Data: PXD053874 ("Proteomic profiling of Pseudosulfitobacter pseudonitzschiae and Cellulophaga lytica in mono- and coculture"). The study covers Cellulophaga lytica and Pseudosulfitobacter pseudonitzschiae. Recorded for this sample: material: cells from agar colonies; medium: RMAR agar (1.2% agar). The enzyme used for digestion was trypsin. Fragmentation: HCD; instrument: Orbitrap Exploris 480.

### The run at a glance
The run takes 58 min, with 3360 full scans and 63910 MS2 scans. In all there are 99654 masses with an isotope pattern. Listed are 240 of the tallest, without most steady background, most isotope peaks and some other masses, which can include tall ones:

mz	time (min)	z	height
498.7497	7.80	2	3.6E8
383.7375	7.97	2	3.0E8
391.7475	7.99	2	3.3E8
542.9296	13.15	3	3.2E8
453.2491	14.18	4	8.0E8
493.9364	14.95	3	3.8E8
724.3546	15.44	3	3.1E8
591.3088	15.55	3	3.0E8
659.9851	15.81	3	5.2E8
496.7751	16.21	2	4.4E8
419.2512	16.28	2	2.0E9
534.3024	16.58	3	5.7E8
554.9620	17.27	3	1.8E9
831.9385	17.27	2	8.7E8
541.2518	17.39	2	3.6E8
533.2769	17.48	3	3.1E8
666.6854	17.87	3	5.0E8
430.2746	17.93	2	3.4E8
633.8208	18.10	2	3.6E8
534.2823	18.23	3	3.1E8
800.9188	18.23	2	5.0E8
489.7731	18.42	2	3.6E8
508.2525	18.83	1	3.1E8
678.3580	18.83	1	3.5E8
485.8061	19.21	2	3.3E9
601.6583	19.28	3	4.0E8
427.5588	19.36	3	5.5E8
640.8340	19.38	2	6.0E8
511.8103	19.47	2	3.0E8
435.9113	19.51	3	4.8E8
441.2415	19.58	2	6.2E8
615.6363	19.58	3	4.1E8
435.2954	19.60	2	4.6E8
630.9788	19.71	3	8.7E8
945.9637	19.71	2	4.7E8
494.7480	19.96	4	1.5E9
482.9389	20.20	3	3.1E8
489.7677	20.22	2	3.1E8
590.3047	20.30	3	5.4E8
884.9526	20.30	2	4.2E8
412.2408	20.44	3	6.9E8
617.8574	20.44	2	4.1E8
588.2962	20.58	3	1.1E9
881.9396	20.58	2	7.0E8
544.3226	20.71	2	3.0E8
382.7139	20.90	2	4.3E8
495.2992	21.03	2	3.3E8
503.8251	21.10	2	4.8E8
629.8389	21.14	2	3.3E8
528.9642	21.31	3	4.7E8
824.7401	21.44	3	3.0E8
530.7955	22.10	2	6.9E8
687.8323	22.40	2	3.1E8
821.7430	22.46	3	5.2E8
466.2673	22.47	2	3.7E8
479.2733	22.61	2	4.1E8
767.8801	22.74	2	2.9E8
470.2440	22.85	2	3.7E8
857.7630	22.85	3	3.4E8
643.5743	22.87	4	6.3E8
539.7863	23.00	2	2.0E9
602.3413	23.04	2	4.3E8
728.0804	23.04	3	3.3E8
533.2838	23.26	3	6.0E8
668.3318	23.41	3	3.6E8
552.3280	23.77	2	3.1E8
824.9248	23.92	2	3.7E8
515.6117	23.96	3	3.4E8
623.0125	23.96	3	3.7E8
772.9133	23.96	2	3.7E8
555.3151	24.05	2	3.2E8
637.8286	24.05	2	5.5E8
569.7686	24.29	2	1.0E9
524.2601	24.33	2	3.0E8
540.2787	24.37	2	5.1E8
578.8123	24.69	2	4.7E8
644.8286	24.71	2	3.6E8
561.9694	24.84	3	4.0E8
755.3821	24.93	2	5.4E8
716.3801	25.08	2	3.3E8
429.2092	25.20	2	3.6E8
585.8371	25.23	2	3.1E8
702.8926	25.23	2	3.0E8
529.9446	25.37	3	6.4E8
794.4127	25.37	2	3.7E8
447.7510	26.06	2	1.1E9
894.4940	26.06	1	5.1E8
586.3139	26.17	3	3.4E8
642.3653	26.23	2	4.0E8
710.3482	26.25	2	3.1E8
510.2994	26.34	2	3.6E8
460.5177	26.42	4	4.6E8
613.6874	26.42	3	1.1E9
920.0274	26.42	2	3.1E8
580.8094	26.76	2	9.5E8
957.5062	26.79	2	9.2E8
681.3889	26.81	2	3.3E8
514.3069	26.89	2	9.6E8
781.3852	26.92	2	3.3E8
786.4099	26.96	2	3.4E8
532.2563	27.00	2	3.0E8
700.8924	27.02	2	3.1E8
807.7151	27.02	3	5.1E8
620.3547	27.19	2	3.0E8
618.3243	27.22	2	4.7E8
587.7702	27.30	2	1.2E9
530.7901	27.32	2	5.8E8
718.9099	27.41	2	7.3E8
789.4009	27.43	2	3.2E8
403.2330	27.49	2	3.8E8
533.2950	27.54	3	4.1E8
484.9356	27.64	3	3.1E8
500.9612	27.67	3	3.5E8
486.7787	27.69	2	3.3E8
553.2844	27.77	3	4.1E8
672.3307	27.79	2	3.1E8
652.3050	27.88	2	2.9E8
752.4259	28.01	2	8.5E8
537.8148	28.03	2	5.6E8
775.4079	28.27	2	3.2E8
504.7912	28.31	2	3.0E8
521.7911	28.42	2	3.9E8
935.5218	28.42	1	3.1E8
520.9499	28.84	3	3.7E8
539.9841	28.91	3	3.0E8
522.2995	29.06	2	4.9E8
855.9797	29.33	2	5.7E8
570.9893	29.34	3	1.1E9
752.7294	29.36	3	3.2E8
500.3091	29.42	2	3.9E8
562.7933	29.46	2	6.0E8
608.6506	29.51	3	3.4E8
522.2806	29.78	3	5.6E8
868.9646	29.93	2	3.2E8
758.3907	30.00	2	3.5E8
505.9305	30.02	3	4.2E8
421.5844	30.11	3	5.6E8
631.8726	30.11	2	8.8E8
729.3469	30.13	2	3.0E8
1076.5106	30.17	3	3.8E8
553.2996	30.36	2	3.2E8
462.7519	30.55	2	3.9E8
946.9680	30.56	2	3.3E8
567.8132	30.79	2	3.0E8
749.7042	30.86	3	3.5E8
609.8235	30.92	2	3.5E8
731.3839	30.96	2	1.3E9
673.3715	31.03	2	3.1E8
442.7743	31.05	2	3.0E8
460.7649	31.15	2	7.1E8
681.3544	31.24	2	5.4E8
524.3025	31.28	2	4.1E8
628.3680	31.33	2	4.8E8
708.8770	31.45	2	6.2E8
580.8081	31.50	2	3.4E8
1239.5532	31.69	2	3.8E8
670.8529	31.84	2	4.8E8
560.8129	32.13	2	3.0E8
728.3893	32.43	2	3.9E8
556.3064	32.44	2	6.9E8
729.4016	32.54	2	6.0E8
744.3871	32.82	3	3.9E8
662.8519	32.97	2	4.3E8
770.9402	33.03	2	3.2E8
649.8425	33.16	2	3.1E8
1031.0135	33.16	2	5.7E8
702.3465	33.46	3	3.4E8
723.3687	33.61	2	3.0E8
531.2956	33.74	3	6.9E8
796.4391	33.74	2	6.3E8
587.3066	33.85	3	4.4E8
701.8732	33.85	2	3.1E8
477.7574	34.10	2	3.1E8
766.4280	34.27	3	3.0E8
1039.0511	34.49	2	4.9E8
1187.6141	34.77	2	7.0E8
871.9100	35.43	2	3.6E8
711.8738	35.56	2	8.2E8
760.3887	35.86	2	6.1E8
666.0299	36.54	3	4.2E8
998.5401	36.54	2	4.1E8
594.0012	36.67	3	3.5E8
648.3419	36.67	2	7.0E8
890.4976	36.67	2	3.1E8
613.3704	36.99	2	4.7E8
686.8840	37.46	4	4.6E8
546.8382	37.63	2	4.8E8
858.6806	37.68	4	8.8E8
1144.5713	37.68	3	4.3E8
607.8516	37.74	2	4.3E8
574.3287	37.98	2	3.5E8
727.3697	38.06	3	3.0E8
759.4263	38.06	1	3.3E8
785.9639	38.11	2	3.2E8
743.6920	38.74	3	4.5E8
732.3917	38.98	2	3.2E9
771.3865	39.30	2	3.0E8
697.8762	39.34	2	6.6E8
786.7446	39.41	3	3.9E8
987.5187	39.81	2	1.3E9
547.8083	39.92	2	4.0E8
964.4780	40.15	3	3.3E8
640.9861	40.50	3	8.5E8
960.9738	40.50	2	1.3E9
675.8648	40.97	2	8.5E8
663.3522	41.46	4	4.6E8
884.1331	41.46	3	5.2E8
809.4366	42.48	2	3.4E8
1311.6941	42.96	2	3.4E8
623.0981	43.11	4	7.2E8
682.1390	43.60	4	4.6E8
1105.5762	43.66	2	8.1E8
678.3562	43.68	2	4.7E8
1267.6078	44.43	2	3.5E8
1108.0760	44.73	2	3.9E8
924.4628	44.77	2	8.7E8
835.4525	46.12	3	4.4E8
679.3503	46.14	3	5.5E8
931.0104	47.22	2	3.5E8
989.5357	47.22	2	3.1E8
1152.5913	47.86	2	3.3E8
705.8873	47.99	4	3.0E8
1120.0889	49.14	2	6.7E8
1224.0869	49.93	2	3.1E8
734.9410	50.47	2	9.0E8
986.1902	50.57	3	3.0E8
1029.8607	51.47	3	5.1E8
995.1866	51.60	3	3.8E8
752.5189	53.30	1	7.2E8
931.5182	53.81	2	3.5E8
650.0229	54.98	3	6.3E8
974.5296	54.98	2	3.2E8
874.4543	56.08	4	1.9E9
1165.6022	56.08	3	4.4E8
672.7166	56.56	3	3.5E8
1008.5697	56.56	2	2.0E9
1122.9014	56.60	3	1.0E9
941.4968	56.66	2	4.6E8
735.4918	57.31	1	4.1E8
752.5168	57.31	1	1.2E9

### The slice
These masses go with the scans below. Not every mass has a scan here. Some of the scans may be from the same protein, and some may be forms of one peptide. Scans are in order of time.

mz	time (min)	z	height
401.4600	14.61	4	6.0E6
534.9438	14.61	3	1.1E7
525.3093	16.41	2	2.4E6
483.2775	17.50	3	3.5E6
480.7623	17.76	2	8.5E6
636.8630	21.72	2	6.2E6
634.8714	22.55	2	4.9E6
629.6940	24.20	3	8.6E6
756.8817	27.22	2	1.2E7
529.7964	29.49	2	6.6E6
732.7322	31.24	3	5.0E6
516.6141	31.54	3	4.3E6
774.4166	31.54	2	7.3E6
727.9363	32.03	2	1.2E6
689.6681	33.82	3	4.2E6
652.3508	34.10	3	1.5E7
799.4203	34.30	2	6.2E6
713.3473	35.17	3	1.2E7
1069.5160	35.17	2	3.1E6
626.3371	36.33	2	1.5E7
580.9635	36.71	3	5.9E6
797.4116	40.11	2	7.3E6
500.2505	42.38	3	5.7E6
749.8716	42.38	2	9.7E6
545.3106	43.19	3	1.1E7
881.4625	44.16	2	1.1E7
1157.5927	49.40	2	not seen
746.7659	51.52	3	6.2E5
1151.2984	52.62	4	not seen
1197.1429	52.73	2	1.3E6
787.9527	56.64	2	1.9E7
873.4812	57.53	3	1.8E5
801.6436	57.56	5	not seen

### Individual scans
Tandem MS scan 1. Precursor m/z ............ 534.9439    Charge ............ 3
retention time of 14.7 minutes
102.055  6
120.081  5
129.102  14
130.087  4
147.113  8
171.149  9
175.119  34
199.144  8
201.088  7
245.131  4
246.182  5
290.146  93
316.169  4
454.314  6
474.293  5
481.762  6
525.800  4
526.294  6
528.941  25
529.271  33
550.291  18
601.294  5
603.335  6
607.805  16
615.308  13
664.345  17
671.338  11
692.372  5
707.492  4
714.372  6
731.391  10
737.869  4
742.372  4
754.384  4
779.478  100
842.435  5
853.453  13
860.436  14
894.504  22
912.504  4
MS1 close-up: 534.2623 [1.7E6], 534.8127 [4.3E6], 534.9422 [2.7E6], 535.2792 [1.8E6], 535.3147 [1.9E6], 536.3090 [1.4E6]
Top hit: QFIDHNRPGTYVR - 0.99
Ion assignments:
ion	m/z
y1	175.12
y6	692.37
y8++	481.76
y9++	550.29
y10++	607.81
y11++	664.35
parent-H2O+++	528.94
parent-NH3+++	529.27
F immonium	120.08
Likely interfering peptide: LKEDNAAEQEDIVK (3+, m/z 534.61): y1 147.11, y2 246.18, y4 474.29, y5 603.34, b6 671.34, y6 731.39, b7 742.37, y7 860.44

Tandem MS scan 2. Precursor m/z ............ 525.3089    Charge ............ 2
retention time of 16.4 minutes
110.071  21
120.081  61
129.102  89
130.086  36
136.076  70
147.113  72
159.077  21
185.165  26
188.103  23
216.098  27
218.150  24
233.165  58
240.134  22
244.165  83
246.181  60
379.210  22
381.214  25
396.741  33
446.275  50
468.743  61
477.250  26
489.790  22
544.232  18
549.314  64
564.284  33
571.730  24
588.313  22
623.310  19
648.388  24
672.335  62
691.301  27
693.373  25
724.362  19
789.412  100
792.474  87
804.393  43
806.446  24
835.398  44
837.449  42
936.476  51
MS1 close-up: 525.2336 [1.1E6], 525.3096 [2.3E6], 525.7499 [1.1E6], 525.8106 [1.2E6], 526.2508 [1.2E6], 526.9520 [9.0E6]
Top hit: ASVGLQHIPK - 0.99
Ion assignments:
ion	m/z
y1	147.11
y2	244.17
y7	792.47
y7++	396.74
y8++	446.28
y9++	489.79
b2	159.08
b7	693.37
b8	806.45
y1-H2O	129.10
y1-NH3	130.09
b3-H2O	240.13
int(LQH)	379.21
H immonium	110.07

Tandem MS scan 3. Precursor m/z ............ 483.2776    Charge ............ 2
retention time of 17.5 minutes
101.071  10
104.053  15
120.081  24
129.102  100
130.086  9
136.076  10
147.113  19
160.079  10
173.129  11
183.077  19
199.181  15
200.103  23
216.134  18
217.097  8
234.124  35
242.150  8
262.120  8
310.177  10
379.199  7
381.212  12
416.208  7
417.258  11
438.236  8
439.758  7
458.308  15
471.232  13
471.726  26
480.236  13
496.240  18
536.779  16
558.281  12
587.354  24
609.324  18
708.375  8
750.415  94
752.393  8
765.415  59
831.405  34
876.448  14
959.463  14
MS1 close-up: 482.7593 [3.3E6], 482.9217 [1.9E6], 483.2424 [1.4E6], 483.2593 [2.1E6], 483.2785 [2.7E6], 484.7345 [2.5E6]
Top hit: SKYELGIR - 0.75
Ion assignments:
ion	m/z
y4	458.31
y5	587.35
y6	750.42
y7++	439.76
b2	216.13
b3	379.20
Y immonium	136.08

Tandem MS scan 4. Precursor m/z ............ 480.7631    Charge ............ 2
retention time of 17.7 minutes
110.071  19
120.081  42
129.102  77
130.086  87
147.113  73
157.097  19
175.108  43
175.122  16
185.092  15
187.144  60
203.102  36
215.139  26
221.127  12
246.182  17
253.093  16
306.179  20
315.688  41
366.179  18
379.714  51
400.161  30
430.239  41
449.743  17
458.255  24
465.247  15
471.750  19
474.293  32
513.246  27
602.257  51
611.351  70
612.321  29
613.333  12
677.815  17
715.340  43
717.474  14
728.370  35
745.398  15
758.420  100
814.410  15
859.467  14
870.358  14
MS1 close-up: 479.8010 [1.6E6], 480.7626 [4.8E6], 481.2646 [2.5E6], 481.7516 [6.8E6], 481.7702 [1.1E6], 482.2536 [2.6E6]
Top hit: TTFHDIVK - 0.99
Ion assignments:
ion	m/z
y1	147.11
y2	246.18
y4	474.29
y5	611.35
y5++	306.18
y6	758.42
y6++	379.71
y7	859.47
y7++	430.24
b2	203.10
b5	602.26
b6	715.34
b7	814.41
y1-H2O	129.10
y1-NH3	130.09
b2-H2O	185.09
a2	175.11
int(HD)	253.09
int(HDI)	366.18
int(FHD)	400.16
int(HDIV)	465.25
int(FHDI)	513.25
H immonium	110.07
F immonium	120.08

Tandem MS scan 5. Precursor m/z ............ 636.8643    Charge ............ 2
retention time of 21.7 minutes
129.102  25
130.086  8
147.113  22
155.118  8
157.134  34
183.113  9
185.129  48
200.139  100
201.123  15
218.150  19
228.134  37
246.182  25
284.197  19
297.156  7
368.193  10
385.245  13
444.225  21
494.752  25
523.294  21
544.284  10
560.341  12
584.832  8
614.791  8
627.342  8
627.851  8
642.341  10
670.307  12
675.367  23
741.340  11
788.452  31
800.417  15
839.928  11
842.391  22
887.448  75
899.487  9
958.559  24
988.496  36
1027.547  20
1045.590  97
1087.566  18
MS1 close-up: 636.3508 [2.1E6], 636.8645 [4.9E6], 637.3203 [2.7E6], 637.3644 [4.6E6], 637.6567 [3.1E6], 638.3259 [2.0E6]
Top hit: NISAVIDKADVK - 0.99
Ion assignments:
ion	m/z
y1	147.11
y2	246.18
y5	560.34
y6	675.37
y7	788.45
y9	958.56
y10	1045.59
y10++	523.29
b2	228.13
b10	1027.55
y1-H2O	129.10
y1-NH3	130.09
b3-H2O	297.16
b4-H2O	368.19
a2	200.14
parent-H2O++	627.85
int(IS-H2O)	183.11
int(IS)	201.12
int(AVI)	284.20

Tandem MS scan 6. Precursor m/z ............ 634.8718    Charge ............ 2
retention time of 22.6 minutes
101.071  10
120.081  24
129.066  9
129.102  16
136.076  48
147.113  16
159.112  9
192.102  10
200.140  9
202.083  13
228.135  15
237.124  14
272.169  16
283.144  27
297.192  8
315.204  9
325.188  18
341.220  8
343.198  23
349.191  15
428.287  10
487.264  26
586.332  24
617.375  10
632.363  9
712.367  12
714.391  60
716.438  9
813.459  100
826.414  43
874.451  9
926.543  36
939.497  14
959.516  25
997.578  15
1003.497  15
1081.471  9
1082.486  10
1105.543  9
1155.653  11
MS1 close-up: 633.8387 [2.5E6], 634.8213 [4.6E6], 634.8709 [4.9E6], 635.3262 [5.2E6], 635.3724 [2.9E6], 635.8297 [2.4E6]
Top hit: IGTAIVQVSQPR - 0.99
Ion assignments:
ion	m/z
y2	272.17
y4	487.26
y5	586.33
y6	714.39
y7	813.46
y8	926.54
y11	1155.65
b4	343.20
b10	997.58
b4-H2O	325.19
a4	315.20
int(VQ-CO)	200.14
int(VQ)	228.14
int(IVQ)	341.22
Q immonium	101.07

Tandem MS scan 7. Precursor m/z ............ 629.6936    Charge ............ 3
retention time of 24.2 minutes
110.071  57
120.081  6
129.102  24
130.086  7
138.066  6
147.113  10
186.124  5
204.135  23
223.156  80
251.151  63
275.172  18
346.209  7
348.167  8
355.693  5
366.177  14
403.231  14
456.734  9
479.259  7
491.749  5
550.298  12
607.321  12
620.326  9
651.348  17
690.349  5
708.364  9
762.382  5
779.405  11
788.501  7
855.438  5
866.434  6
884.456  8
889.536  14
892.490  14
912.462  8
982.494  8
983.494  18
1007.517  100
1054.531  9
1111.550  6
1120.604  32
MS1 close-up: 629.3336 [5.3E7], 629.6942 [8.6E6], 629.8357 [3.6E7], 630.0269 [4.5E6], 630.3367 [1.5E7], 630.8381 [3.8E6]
Top hit: no reliable match
A peptide near this m/z would explain some peaks: HIDLQTFGAAGK (2+, m/z 629.33): y1 147.11, y2 204.14, b2 251.15, y3 275.17, y4 346.21, b3 366.18, y5 403.23, b4 479.26, y6 550.30, b5 607.32, y7 651.35, b6 708.36, y8 779.41, b7 855.44, y9 892.49, b8 912.46, b9 983.49, y10 1007.52, b10 1054.53, b11 1111.55, y11 1120.60

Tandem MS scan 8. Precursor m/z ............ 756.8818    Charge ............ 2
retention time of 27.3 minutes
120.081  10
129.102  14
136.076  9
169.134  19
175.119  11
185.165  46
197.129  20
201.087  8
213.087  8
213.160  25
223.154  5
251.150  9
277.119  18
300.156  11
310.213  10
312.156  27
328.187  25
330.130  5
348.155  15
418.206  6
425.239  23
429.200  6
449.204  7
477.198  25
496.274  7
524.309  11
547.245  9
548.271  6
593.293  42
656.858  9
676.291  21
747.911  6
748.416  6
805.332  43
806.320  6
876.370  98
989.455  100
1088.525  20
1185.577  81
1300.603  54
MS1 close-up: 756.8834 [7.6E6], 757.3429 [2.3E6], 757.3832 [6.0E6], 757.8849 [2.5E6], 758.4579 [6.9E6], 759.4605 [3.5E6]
Top hit: no reliable match

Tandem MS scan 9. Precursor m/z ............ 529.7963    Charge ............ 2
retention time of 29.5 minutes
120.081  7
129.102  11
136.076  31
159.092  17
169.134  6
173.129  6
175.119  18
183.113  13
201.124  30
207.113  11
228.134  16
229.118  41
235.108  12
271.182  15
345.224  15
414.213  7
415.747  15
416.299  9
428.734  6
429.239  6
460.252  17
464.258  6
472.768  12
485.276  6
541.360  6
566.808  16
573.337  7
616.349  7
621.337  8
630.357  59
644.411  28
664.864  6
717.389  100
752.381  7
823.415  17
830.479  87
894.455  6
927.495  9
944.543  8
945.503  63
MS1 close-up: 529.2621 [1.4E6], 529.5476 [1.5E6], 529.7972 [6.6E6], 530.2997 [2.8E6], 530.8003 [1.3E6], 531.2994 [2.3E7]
Top hit: IDLSGIDVAR - 0.99
Ion assignments:
ion	m/z
y1	175.12
y3	345.22
y4	460.25
y5	573.34
y6	630.36
y7	717.39
y8	830.48
y9	945.50
b2	229.12
b4	429.24
y9-H2O	927.50
a2	201.12
Likely interfering peptide: YAAMEAFVR (2+, m/z 529.26): b2 235.11, y5 621.34, y6 752.38, y7 823.42, y8 894.46

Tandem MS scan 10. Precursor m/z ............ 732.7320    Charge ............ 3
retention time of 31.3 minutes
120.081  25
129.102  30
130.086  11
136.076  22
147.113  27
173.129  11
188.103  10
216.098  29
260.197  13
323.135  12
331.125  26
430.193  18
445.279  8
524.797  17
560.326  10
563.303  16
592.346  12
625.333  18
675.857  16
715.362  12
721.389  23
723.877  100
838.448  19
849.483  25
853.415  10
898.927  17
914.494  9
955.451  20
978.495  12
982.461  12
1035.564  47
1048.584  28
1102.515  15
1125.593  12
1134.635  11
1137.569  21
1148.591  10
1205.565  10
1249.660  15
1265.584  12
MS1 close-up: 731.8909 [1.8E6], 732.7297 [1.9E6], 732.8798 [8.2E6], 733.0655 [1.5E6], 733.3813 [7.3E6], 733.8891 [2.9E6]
Top hit: TGAQIKDYTVAPIFMVGKEK - 0.60
Ion assignments:
ion	m/z
y1	147.11
y7	838.45
y9	1048.58
y9++	524.80
b9	978.50
b11	1148.59
y1-H2O	129.10
y1-NH3	130.09
F immonium	120.08
Y immonium	136.08

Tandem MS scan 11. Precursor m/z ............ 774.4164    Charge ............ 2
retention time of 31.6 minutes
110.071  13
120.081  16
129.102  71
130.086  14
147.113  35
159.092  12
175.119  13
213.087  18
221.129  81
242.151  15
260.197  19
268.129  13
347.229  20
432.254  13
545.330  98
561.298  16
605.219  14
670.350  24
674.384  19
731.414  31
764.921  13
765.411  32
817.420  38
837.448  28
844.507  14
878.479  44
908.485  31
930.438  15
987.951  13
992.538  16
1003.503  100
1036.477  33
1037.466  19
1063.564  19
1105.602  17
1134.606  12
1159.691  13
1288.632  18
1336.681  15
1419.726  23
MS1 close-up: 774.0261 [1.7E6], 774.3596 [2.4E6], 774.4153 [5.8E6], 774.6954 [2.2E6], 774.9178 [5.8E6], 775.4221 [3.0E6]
Top hit: KGEQNIFWPTSIK - 0.99
Ion assignments:
ion	m/z
y1	147.11
y2	260.20
y3	347.23
y5	545.33
y6	731.41
y7	878.48
y9	1105.60
y12	1419.73
b6	670.35
b7	817.42
b8	1003.50
b11	1288.63
y1-H2O	129.10
y1-NH3	130.09
parent-H2O++	765.41
F immonium	120.08
W immonium	159.09
Likely interfering peptide: TFPDYNDMADNKAYLESVAR (3+, m/z 774.03): y1 175.12, y4 432.25, y5 561.30, y6 674.38, y7 837.45, y8 908.49, y12 1336.68

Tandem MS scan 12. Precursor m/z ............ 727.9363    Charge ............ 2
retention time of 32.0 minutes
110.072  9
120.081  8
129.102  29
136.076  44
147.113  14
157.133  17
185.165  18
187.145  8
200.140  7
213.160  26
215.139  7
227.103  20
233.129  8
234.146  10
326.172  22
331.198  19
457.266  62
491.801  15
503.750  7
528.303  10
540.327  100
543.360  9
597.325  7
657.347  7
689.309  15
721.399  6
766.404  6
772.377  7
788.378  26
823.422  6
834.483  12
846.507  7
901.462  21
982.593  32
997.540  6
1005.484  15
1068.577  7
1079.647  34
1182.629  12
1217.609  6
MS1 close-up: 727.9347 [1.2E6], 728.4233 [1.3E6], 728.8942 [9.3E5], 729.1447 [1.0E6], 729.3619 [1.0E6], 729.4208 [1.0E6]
Top hit: VLYPPTIQPVLSK - 0.99
Ion assignments:
ion	m/z
y1	147.11
y2	234.15
y9	982.59
y9++	491.80
y10	1079.65
y10++	540.33
b2	213.16
y1-H2O	129.10
a2	185.17
Y immonium	136.08
Likely interfering peptide: TLQLHQIYANVLVDNEPSK (3+, m/z 728.06): b2 215.14, y3 331.20, y6 689.31, b6 721.40, y7 788.38, b7 834.48, y8 901.46, b10 1182.63

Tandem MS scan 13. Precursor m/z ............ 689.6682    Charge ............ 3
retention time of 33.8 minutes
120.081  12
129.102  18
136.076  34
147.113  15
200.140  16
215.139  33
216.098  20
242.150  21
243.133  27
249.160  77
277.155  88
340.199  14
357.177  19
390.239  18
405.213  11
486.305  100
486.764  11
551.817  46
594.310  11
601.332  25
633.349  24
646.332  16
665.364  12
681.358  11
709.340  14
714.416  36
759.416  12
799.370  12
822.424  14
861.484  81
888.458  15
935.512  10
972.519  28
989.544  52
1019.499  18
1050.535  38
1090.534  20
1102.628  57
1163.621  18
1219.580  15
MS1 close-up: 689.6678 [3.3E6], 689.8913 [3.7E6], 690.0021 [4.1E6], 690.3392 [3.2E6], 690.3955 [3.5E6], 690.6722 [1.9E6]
Top hit: IENISYQEAMELSHFGAK - 0.99
Ion assignments:
ion	m/z
y1	147.11
y6	646.33
y7	759.42
y8	888.46
y9	1019.50
y10	1090.53
y11	1219.58
y14++	799.37
b2	243.13
b3	357.18
y1-H2O	129.10
y2-H2O	200.14
y4-NH3	405.21
a2	215.14
F immonium	120.08
Y immonium	136.08

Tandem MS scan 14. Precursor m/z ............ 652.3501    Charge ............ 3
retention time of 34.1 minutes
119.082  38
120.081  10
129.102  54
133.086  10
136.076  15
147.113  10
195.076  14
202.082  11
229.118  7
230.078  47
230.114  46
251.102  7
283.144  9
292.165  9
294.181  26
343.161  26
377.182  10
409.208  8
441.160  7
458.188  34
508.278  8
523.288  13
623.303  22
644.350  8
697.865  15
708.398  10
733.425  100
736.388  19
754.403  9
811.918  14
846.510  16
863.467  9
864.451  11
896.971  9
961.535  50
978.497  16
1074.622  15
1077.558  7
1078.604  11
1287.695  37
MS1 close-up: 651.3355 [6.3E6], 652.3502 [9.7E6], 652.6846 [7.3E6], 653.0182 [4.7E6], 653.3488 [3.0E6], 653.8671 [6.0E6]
Top hit: TGAQIKDYTVAPIFM[+15.9949]VGK - 0.55
Ion assignments:
ion	m/z
y1	147.11
y10	1078.60
y15++	863.47
b3	230.11
b9	978.50
b10	1077.56
y1-H2O	129.10
F immonium	120.08
Y immonium	136.08

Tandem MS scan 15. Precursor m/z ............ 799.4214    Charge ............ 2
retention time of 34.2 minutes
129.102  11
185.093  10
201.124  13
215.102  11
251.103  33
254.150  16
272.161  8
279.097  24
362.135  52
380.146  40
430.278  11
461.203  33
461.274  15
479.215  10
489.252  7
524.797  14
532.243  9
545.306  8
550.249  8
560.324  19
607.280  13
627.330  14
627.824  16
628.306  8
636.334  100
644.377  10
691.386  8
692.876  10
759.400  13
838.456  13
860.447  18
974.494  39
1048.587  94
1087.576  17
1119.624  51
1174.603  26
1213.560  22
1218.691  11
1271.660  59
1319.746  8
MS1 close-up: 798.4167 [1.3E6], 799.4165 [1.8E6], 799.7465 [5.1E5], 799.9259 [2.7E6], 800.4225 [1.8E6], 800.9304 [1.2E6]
Top hit: DYTVAPIFMVGKEK - 0.99
Ion assignments:
ion	m/z
y4	461.27
y6	691.39
y7	838.46
y9	1048.59
y9++	524.80
y10	1119.62
y10++	560.32
y11	1218.69
y12	1319.75
b2	279.10
b3	380.15
b4	479.22
b5	550.25
y1-H2O	129.10
b3-H2O	362.14
b4-H2O	461.20
b5-H2O	532.24
a2	251.10
int(TV)	201.12
int(TVA-H2O)	254.15
int(TVA)	272.16
int(PIFM)	489.25

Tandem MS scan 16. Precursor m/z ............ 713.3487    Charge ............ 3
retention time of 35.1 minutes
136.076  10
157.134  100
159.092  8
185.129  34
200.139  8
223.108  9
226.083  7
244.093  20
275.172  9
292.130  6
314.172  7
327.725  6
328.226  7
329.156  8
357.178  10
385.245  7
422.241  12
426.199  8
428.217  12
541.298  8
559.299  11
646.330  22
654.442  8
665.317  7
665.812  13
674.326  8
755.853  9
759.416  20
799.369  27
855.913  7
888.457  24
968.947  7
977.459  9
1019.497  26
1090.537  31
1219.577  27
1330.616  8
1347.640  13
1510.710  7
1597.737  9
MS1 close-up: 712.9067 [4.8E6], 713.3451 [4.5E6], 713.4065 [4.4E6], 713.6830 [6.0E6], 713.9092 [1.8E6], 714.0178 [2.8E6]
Against scan 13, this peptide measures about 71.04 Da heavier. Shared peaks include that scan's y6, y7, y8, y9, y10, y11 and y14++. Shifted by that mass: scan 13's b2 to 314.17 (b3 here), b3 to 428.22 (b4 here).
Top hit: AIENISYQEAMELSHFGAK - 0.99
Ion assignments:
ion	m/z
y3	275.17
y4	422.24
y5	559.30
y6	646.33
y7	759.42
y8	888.46
y9	1019.50
y10	1090.54
y11	1219.58
y12	1347.64
y12++	674.33
y13	1510.71
y13++	755.85
y14	1597.74
y14++	799.37
y15++	855.91
y17++	977.46
b2	185.13
b3	314.17
b4	428.22
b5	541.30
y2-H2O	200.14
y12-NH3	1330.62
y12-H2O++	665.32
y12-NH3++	665.81
y17-NH3++	968.95
a2	157.13
int(EN-H2O)	226.08
int(EN)	244.09
int(YQ)	292.13
int(IEN)	357.18
Y immonium	136.08

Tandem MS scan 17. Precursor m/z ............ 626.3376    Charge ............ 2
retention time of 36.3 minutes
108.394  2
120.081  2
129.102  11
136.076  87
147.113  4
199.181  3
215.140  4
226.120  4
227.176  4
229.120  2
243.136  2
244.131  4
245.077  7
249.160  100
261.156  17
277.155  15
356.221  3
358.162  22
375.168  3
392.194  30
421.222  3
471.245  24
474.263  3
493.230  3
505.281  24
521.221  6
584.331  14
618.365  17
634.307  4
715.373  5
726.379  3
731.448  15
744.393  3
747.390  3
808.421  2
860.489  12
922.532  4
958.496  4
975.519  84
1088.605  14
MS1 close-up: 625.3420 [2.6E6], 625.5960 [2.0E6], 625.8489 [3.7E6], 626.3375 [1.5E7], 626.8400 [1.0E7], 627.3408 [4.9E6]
Top hit: YIDELLLMNK - 0.99
Ion assignments:
ion	m/z
y1	147.11
y2	261.16
y3	392.19
y4	505.28
y5	618.37
y6	731.45
y8	975.52
y9	1088.61
b2	277.16
b4	521.22
b5	634.31
b6	747.39
y1-H2O	129.10
y2-NH3	244.13
y3-NH3	375.17
y8-NH3	958.50
a2	249.16
a4	493.23
int(LL-CO)	199.18
int(EL-CO)	215.14
int(LL)	227.18
int(ID)	229.12
int(EL)	243.14
int(DE)	245.08
int(ELL)	356.22
int(IDE)	358.16
int(IDEL)	471.25
Y immonium	136.08

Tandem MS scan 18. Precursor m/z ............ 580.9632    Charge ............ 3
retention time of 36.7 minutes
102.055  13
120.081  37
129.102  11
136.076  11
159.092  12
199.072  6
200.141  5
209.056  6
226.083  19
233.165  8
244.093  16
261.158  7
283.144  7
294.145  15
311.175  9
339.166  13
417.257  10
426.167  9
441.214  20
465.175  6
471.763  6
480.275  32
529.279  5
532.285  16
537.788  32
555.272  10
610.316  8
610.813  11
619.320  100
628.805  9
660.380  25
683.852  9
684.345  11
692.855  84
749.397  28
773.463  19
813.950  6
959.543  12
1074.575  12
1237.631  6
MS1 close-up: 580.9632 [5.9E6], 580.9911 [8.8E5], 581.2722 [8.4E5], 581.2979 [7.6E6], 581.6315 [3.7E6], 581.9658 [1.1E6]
Top hit: ENLFYDWLKDRNK - 0.99
Ion assignments:
ion	m/z
y2	261.16
y3	417.26
y4	532.29
y5	660.38
y6	773.46
y7	959.54
y7++	480.28
y8	1074.58
y8++	537.79
y9	1237.63
y9++	619.32
y10++	692.86
y11++	749.40
b2	244.09
y1-H2O	129.10
y7-NH3++	471.76
y8-NH3++	529.28
y9-H2O++	610.32
y9-NH3++	610.81
y10-H2O++	683.85
y10-NH3++	684.35
b2-H2O	226.08
b3-H2O	339.17
a1	102.06
int(FYD)	426.17
int(YDW)	465.18
F immonium	120.08
Y immonium	136.08
W immonium	159.09

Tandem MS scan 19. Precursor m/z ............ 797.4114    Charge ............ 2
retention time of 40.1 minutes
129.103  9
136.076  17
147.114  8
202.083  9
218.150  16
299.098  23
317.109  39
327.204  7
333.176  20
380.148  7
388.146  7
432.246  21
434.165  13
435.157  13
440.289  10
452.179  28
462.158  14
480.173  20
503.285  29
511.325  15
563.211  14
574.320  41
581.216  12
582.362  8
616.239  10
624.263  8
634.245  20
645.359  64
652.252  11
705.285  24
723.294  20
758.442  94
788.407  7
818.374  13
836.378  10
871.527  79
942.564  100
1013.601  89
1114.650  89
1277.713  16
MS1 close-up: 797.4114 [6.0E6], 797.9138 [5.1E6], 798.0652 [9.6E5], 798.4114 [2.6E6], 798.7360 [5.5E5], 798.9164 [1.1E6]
Top hit: GGSDYTAAIIAAAVDAK - 0.99
Ion assignments:
ion	m/z
y1	147.11
y2	218.15
y3	333.18
y4	432.25
y5	503.29
y6	574.32
y7	645.36
y8	758.44
y9	871.53
y10	942.56
y11	1013.60
y12	1114.65
y13	1277.71
b3	202.08
b4	317.11
b5	480.17
b6	581.22
b7	652.25
b8	723.29
b9	836.38
y1-H2O	129.10
b4-H2O	299.10
b5-H2O	462.16
b6-H2O	563.21
b7-H2O	634.25
b8-H2O	705.29
b9-H2O	818.37
a5	452.18
a7	624.26
parent-H2O++	788.41
int(IAAA)	327.20
int(DYT)	380.15
Y immonium	136.08

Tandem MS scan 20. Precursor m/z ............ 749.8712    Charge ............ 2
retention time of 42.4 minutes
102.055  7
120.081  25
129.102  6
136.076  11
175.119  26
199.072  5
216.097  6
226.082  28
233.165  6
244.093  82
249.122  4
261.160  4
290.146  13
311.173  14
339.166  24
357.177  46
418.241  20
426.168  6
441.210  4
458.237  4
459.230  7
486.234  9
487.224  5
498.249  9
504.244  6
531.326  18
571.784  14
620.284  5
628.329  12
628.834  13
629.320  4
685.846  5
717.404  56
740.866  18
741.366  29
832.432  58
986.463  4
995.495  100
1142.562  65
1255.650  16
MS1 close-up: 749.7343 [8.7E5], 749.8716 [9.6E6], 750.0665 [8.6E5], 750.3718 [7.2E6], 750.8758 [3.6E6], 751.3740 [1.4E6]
Compared with scan 18, this peptide measures about 242.14 Da lighter. The peaks in common include scan 18's b2. Moved by the same mass: scan 18's y3 to 175.12 (y1 here), y4 to 290.15 (y2 here), y5 to 418.24 (y3 here), y6 to 531.33 (y4 here), y7 to 717.40 (y5 here).
Top hit: ENLFYDWLKDR - 0.99
Ion assignments:
ion	m/z
y1	175.12
y2	290.15
y3	418.24
y4	531.33
y5	717.40
y6	832.43
y7	995.50
y7++	498.25
y8	1142.56
y8++	571.78
y9	1255.65
y9++	628.33
b2	244.09
b3	357.18
b4	504.24
b2-H2O	226.08
b3-H2O	339.17
b4-H2O	486.23
a1	102.06
a2	216.10
parent-H2O++	740.87
int(LF-CO)	233.17
int(LF)	261.16
int(FYD)	426.17
F immonium	120.08
Y immonium	136.08
y9++ iso1	628.83
parent-H2O++ iso1	741.37

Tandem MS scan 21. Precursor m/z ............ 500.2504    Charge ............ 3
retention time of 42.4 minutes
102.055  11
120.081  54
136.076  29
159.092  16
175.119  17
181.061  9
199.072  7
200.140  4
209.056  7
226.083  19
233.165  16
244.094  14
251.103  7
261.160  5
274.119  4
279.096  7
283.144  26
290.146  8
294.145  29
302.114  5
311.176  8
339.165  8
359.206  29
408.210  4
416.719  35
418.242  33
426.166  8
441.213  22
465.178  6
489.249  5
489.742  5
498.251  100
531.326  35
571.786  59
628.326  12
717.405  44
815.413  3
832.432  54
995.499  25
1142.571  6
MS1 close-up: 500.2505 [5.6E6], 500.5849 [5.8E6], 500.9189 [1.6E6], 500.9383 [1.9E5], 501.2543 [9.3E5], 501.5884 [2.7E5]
The same neutral mass as scan 20, in a different charge state and at about the same time. Recurring here: scan 20's y4, y5, y6, y7, y7++, y8, y8++ and y9++.
Top hit: ENLFYDWLKDR - 0.99
Ion assignments:
ion	m/z
y1	175.12
y2	290.15
y3	418.24
y4	531.33
y5	717.41
y5++	359.21
y6	832.43
y6++	416.72
y7	995.50
y7++	498.25
y8	1142.57
y8++	571.79
y9++	628.33
b2	244.09
y6-NH3	815.41
y6-NH3++	408.21
y7-H2O++	489.25
y7-NH3++	489.74
b2-H2O	226.08
b3-H2O	339.17
a1	102.06
int(LF-CO)	233.17
int(YD-CO)	251.10
int(LF)	261.16
int(DW-CO)	274.12
int(YD)	279.10
int(DW)	302.11
int(FYD)	426.17
int(YDW)	465.18
F immonium	120.08
Y immonium	136.08
W immonium	159.09

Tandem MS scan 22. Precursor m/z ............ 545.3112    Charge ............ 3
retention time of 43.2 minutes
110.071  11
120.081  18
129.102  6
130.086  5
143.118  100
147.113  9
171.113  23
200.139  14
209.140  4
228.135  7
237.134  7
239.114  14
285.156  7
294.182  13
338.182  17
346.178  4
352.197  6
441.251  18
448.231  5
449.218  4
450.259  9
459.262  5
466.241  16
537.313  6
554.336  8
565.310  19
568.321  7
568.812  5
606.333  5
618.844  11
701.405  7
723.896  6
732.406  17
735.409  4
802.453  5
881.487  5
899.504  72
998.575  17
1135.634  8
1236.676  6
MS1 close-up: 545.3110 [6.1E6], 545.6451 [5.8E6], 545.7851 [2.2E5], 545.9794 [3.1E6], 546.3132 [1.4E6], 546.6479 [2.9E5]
Top hit: GLNITHVPTFIFFK - 0.99
Ion assignments:
ion	m/z
y1	147.11
y2	294.18
y3	441.25
y4	554.34
y5	701.41
y6	802.45
y7	899.50
y7++	450.26
y8	998.58
y9	1135.63
y9++	568.32
y10	1236.68
y10++	618.84
y12++	732.41
b2	171.11
b3	285.16
y1-H2O	129.10
y1-NH3	130.09
y4-NH3	537.31
y7-H2O	881.49
y12-NH3++	723.90
a2	143.12
int(LN-CO)	200.14
int(HV-CO)	209.14
int(LN)	228.14
int(HV)	237.13
int(TH)	239.11
int(THV)	338.18
int(PTF)	346.18
int(ITH)	352.20
int(PTFI)	459.26
int(NITH)	466.24
int(PTFIF)	606.33
H immonium	110.07
F immonium	120.08

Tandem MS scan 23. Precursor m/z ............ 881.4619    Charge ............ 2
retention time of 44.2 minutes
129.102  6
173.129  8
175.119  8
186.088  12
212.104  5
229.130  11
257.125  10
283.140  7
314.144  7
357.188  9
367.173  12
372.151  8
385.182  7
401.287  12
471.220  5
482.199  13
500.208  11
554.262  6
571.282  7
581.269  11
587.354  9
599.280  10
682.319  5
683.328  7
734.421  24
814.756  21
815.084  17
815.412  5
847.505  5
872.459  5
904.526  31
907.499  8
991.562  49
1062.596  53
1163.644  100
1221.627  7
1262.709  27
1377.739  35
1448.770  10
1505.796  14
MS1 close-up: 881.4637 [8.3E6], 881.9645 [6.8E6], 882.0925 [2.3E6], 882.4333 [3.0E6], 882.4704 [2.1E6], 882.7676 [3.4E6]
Top hit: GAGAGADVTASGIFADIIR - 0.99
Ion assignments:
ion	m/z
y1	175.12
y3	401.29
y5	587.35
y6	734.42
y7	847.51
y8	904.53
y9	991.56
y10	1062.60
y11	1163.64
y12	1262.71
y13	1377.74
y14	1448.77
y15	1505.80
b3	186.09
b4	257.13
b5	314.14
b6	385.18
b7	500.21
b8	599.28
b6-H2O	367.17
b7-H2O	482.20
b8-H2O	581.27
b9-H2O	682.32
a4	229.13
a6	357.19
a8	571.28
parent-H2O++	872.46

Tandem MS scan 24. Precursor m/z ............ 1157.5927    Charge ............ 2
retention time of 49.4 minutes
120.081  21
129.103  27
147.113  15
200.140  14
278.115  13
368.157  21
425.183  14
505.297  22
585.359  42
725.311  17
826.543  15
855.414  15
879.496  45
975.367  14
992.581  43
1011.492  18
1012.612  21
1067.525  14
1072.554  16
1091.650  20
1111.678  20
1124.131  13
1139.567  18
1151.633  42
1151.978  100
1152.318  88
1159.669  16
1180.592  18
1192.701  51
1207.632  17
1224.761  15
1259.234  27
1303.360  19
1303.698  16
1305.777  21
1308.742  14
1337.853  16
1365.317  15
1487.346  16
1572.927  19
Top hit: YFNNNNNQITVLGGFIASSIK - 0.90
Ion assignments:
ion	m/z
y1	147.11
y5	505.30
y9	879.50
y10	992.58
y11	1091.65
y12	1192.70
y13	1305.78
b3	425.18
y1-H2O	129.10
F immonium	120.08

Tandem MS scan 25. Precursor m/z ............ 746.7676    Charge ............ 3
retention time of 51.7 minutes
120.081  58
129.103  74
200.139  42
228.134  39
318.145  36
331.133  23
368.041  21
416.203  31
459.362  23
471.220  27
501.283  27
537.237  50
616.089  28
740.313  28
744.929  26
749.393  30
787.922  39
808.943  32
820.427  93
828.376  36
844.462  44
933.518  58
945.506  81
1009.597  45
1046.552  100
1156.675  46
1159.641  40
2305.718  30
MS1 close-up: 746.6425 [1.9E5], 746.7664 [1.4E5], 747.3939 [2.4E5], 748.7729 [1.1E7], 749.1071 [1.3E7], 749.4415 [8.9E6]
Top hit: IKPVLVENDLAIIALVGDSMK - 0.90
Ion assignments:
ion	m/z
y5	537.24
y7	749.39
y8	820.43
y9	933.52
y16++	844.46
y1-H2O	129.10
Likely interfering peptide: NLNEVEEIAGNIIGMNLITPQTSAEGKK (4+, m/z 746.64): b2 228.13, b7 828.38, y9 945.51, y10 1046.55, y11 1159.64

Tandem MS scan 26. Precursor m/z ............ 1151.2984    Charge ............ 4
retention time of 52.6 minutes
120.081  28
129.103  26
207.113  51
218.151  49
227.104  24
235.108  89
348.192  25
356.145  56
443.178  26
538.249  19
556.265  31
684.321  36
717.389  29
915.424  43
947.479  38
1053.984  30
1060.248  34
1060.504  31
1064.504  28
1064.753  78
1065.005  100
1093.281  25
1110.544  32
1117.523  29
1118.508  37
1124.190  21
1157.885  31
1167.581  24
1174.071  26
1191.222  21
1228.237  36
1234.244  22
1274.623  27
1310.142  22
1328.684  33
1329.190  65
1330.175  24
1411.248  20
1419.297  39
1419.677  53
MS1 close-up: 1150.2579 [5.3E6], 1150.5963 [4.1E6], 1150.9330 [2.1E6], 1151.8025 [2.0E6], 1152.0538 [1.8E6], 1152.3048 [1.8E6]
Top hit: SFLPEESLQTTNNNDFFASLIKFEPSFQEMYTEAANKDAK - 0.90
Ion assignments:
ion	m/z
y2	218.15
y7	717.39
y9	947.48
y10	1110.54
y16++	915.42
y19++	1117.52
y20++	1174.07
y31+++	1191.22
y37++++	1064.50
b2	235.11
b3	348.19
y1-H2O	129.10
a2	207.11
int(PEE)	356.15
int(PEES)	443.18
int(PEESL)	556.27
int(PEESLQ)	684.32
F immonium	120.08
y37++++ iso1	1064.75
y37++++ iso2	1065.01

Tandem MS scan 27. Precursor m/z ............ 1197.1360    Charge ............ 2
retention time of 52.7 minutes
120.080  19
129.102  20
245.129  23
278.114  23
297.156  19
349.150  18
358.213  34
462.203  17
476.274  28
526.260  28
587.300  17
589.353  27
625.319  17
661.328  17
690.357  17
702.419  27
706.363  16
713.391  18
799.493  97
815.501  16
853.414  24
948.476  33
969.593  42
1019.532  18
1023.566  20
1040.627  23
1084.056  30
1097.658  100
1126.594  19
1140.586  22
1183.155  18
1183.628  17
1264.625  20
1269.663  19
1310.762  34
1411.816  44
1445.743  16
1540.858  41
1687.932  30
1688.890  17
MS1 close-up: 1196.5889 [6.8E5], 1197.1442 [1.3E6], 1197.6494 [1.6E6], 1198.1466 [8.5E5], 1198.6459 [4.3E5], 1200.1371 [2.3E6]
Top hit: YNAPFLFETNVGAGLPIIDTLK - 0.90
Ion assignments:
ion	m/z
y4	476.27
y5	589.35
y7	799.49
y9	969.59
y10	1040.63
y11	1097.66
y13	1310.76
y14	1411.82
y15	1540.86
y16	1687.93
b2	278.11
b3	349.15
b6	706.36
b7	853.41
y1-H2O	129.10
int(PF)	245.13
int(PFL)	358.21
F immonium	120.08

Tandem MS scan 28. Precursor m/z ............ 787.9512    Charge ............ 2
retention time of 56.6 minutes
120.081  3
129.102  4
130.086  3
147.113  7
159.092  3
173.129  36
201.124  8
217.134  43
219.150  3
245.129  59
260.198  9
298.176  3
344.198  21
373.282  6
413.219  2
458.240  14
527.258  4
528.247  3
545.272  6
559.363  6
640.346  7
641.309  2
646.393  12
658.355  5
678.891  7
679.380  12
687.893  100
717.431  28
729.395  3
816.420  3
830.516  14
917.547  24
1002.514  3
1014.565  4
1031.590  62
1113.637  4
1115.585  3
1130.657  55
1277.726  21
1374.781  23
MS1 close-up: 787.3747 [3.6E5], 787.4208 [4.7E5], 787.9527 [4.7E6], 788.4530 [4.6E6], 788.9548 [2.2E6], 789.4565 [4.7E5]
Top hit: SIPFVNSIASWLLK - 0.99
Ion assignments:
ion	m/z
y1	147.11
y2	260.20
y3	373.28
y4	559.36
y5	646.39
y6	717.43
y7	830.52
y8	917.55
y9	1031.59
y10	1130.66
y11	1277.73
y12	1374.78
y12++	687.89
b2	201.12
b3	298.18
b6	658.36
y1-H2O	129.10
y1-NH3	130.09
y9-NH3	1014.57
y10-NH3	1113.64
y12-H2O++	678.89
y12-NH3++	679.38
b6-H2O	640.35
a2	173.13
int(PF-CO)	217.13
int(PF)	245.13
int(PFV)	344.20
int(PFVN)	458.24
int(PFVNS)	545.27
F immonium	120.08
W immonium	159.09

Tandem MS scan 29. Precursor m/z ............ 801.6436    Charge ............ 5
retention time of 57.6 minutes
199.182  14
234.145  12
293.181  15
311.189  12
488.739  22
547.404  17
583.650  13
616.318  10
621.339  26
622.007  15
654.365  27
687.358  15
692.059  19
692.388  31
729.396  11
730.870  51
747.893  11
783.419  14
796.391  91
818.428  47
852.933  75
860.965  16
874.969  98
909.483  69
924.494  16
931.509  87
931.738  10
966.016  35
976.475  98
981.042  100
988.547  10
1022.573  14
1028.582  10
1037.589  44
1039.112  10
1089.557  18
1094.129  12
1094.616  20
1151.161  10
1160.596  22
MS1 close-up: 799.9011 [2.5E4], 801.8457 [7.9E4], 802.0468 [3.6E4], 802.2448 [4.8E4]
Top hit: none found

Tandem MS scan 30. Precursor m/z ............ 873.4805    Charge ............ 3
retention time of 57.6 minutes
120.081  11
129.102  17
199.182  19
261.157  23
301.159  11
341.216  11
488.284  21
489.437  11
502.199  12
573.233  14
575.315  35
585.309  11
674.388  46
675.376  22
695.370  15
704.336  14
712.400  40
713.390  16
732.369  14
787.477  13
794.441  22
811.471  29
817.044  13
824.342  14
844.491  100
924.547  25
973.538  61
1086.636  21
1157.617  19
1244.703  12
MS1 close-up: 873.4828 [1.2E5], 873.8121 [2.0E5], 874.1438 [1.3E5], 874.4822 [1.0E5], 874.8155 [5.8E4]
Top hit: no reliable match

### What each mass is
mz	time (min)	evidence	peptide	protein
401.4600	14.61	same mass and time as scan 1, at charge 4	QFIDHNRPGTYVR	MOSC domain containing protein (F0RA05)
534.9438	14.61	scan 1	QFIDHNRPGTYVR	MOSC domain containing protein (F0RA05)
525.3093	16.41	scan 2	ASVGLQHIPK	Aspartate kinase (F0RHG1)
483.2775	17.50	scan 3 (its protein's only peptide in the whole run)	SKYELGIR (uncertain)	Uncharacterized protein (F0RFI5), if the peptide is right (rests on one peptide)
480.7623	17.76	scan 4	TTFHDIVK	Aspartate kinase (F0RHG1)
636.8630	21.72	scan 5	NISAVIDKADVK	Aspartate kinase (F0RHG1)
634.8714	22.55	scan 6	IGTAIVQVSQPR	MOSC domain containing protein (F0RA05)
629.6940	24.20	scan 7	unknown	-
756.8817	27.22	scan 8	unknown	-
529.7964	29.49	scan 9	IDLSGIDVAR	Aspartate kinase (F0RHG1)
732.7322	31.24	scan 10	TGAQIKDYTVAPIFMVGKEK (uncertain)	GH3 auxin-responsive promoter (F0RD56), if the peptide is right
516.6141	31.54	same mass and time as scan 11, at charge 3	KGEQNIFWPTSIK	GH3 auxin-responsive promoter (F0RD56)
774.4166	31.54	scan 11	KGEQNIFWPTSIK	GH3 auxin-responsive promoter (F0RD56)
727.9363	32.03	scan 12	VLYPPTIQPVLSK	Aspartate kinase (F0RHG1)
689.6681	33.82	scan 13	IENISYQEAMELSHFGAK	Aspartate kinase (F0RHG1)
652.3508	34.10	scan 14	TGAQIKDYTVAPIFM[+15.9949]VGK (uncertain)	GH3 auxin-responsive promoter (F0RD56), if the peptide is right
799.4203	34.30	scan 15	DYTVAPIFMVGKEK	GH3 auxin-responsive promoter (F0RD56)
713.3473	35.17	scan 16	AIENISYQEAMELSHFGAK	Aspartate kinase (F0RHG1)
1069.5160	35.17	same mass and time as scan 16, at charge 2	AIENISYQEAMELSHFGAK	Aspartate kinase (F0RHG1)
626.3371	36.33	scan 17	YIDELLLMNK	GH3 auxin-responsive promoter (F0RD56)
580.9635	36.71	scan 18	ENLFYDWLKDRNK	GH3 auxin-responsive promoter (F0RD56)
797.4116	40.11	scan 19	GGSDYTAAIIAAAVDAK	Aspartate kinase (F0RHG1)
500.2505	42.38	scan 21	ENLFYDWLKDR	GH3 auxin-responsive promoter (F0RD56)
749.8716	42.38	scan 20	ENLFYDWLKDR	GH3 auxin-responsive promoter (F0RD56)
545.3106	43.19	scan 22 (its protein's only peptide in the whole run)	GLNITHVPTFIFFK	Thioredoxin domain-containing protein (F0RHX2) (rests on one peptide)
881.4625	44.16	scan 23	GAGAGADVTASGIFADIIR	Aspartate kinase (F0RHG1)
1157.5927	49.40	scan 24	YFNNNNNQITVLGGFIASSIK	Aspartate kinase (F0RHG1)
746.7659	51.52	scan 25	IKPVLVENDLAIIALVGDSMK	Aspartate kinase (F0RHG1)
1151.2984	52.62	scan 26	SFLPEESLQTTNNNDFFASLIKFEPSFQEMYTEAANKDAK	Aspartate kinase (F0RHG1)
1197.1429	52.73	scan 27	YNAPFLFETNVGAGLPIIDTLK	Aspartate kinase (F0RHG1)
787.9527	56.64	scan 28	SIPFVNSIASWLLK	GH3 auxin-responsive promoter (F0RD56)
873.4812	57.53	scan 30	unknown	-
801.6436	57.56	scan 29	unknown	-

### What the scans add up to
- Scans 1 and 6: 2 peptides of MOSC domain containing protein (Celly_0499, F0RA05). These scans cover residues 113-124 and 142-154 of its 217 residues.
- Scans 2, 4, 5, 9, 12, 13, 16, 19, 23, 24, 25, 26 and 27: 13 peptides of Aspartate kinase (Celly_2410, F0RHG1). These scans cover residues 174-194, 203-219, 243-274, 385-405, 436-447, 598-619, 650-657, 671-680, 702-741, 753-762 and 792-810 of its 814 residues.
- Scans 11, 15, 17, 18, 20, 21 and 28: 6 peptides of GH3 auxin-responsive promoter (Celly_1934, F0RD56). These scans cover residues 2-15, 84-96, 400-413, 467-479 and 495-504 of its 504 residues. Scans 10 and 14 may belong here too.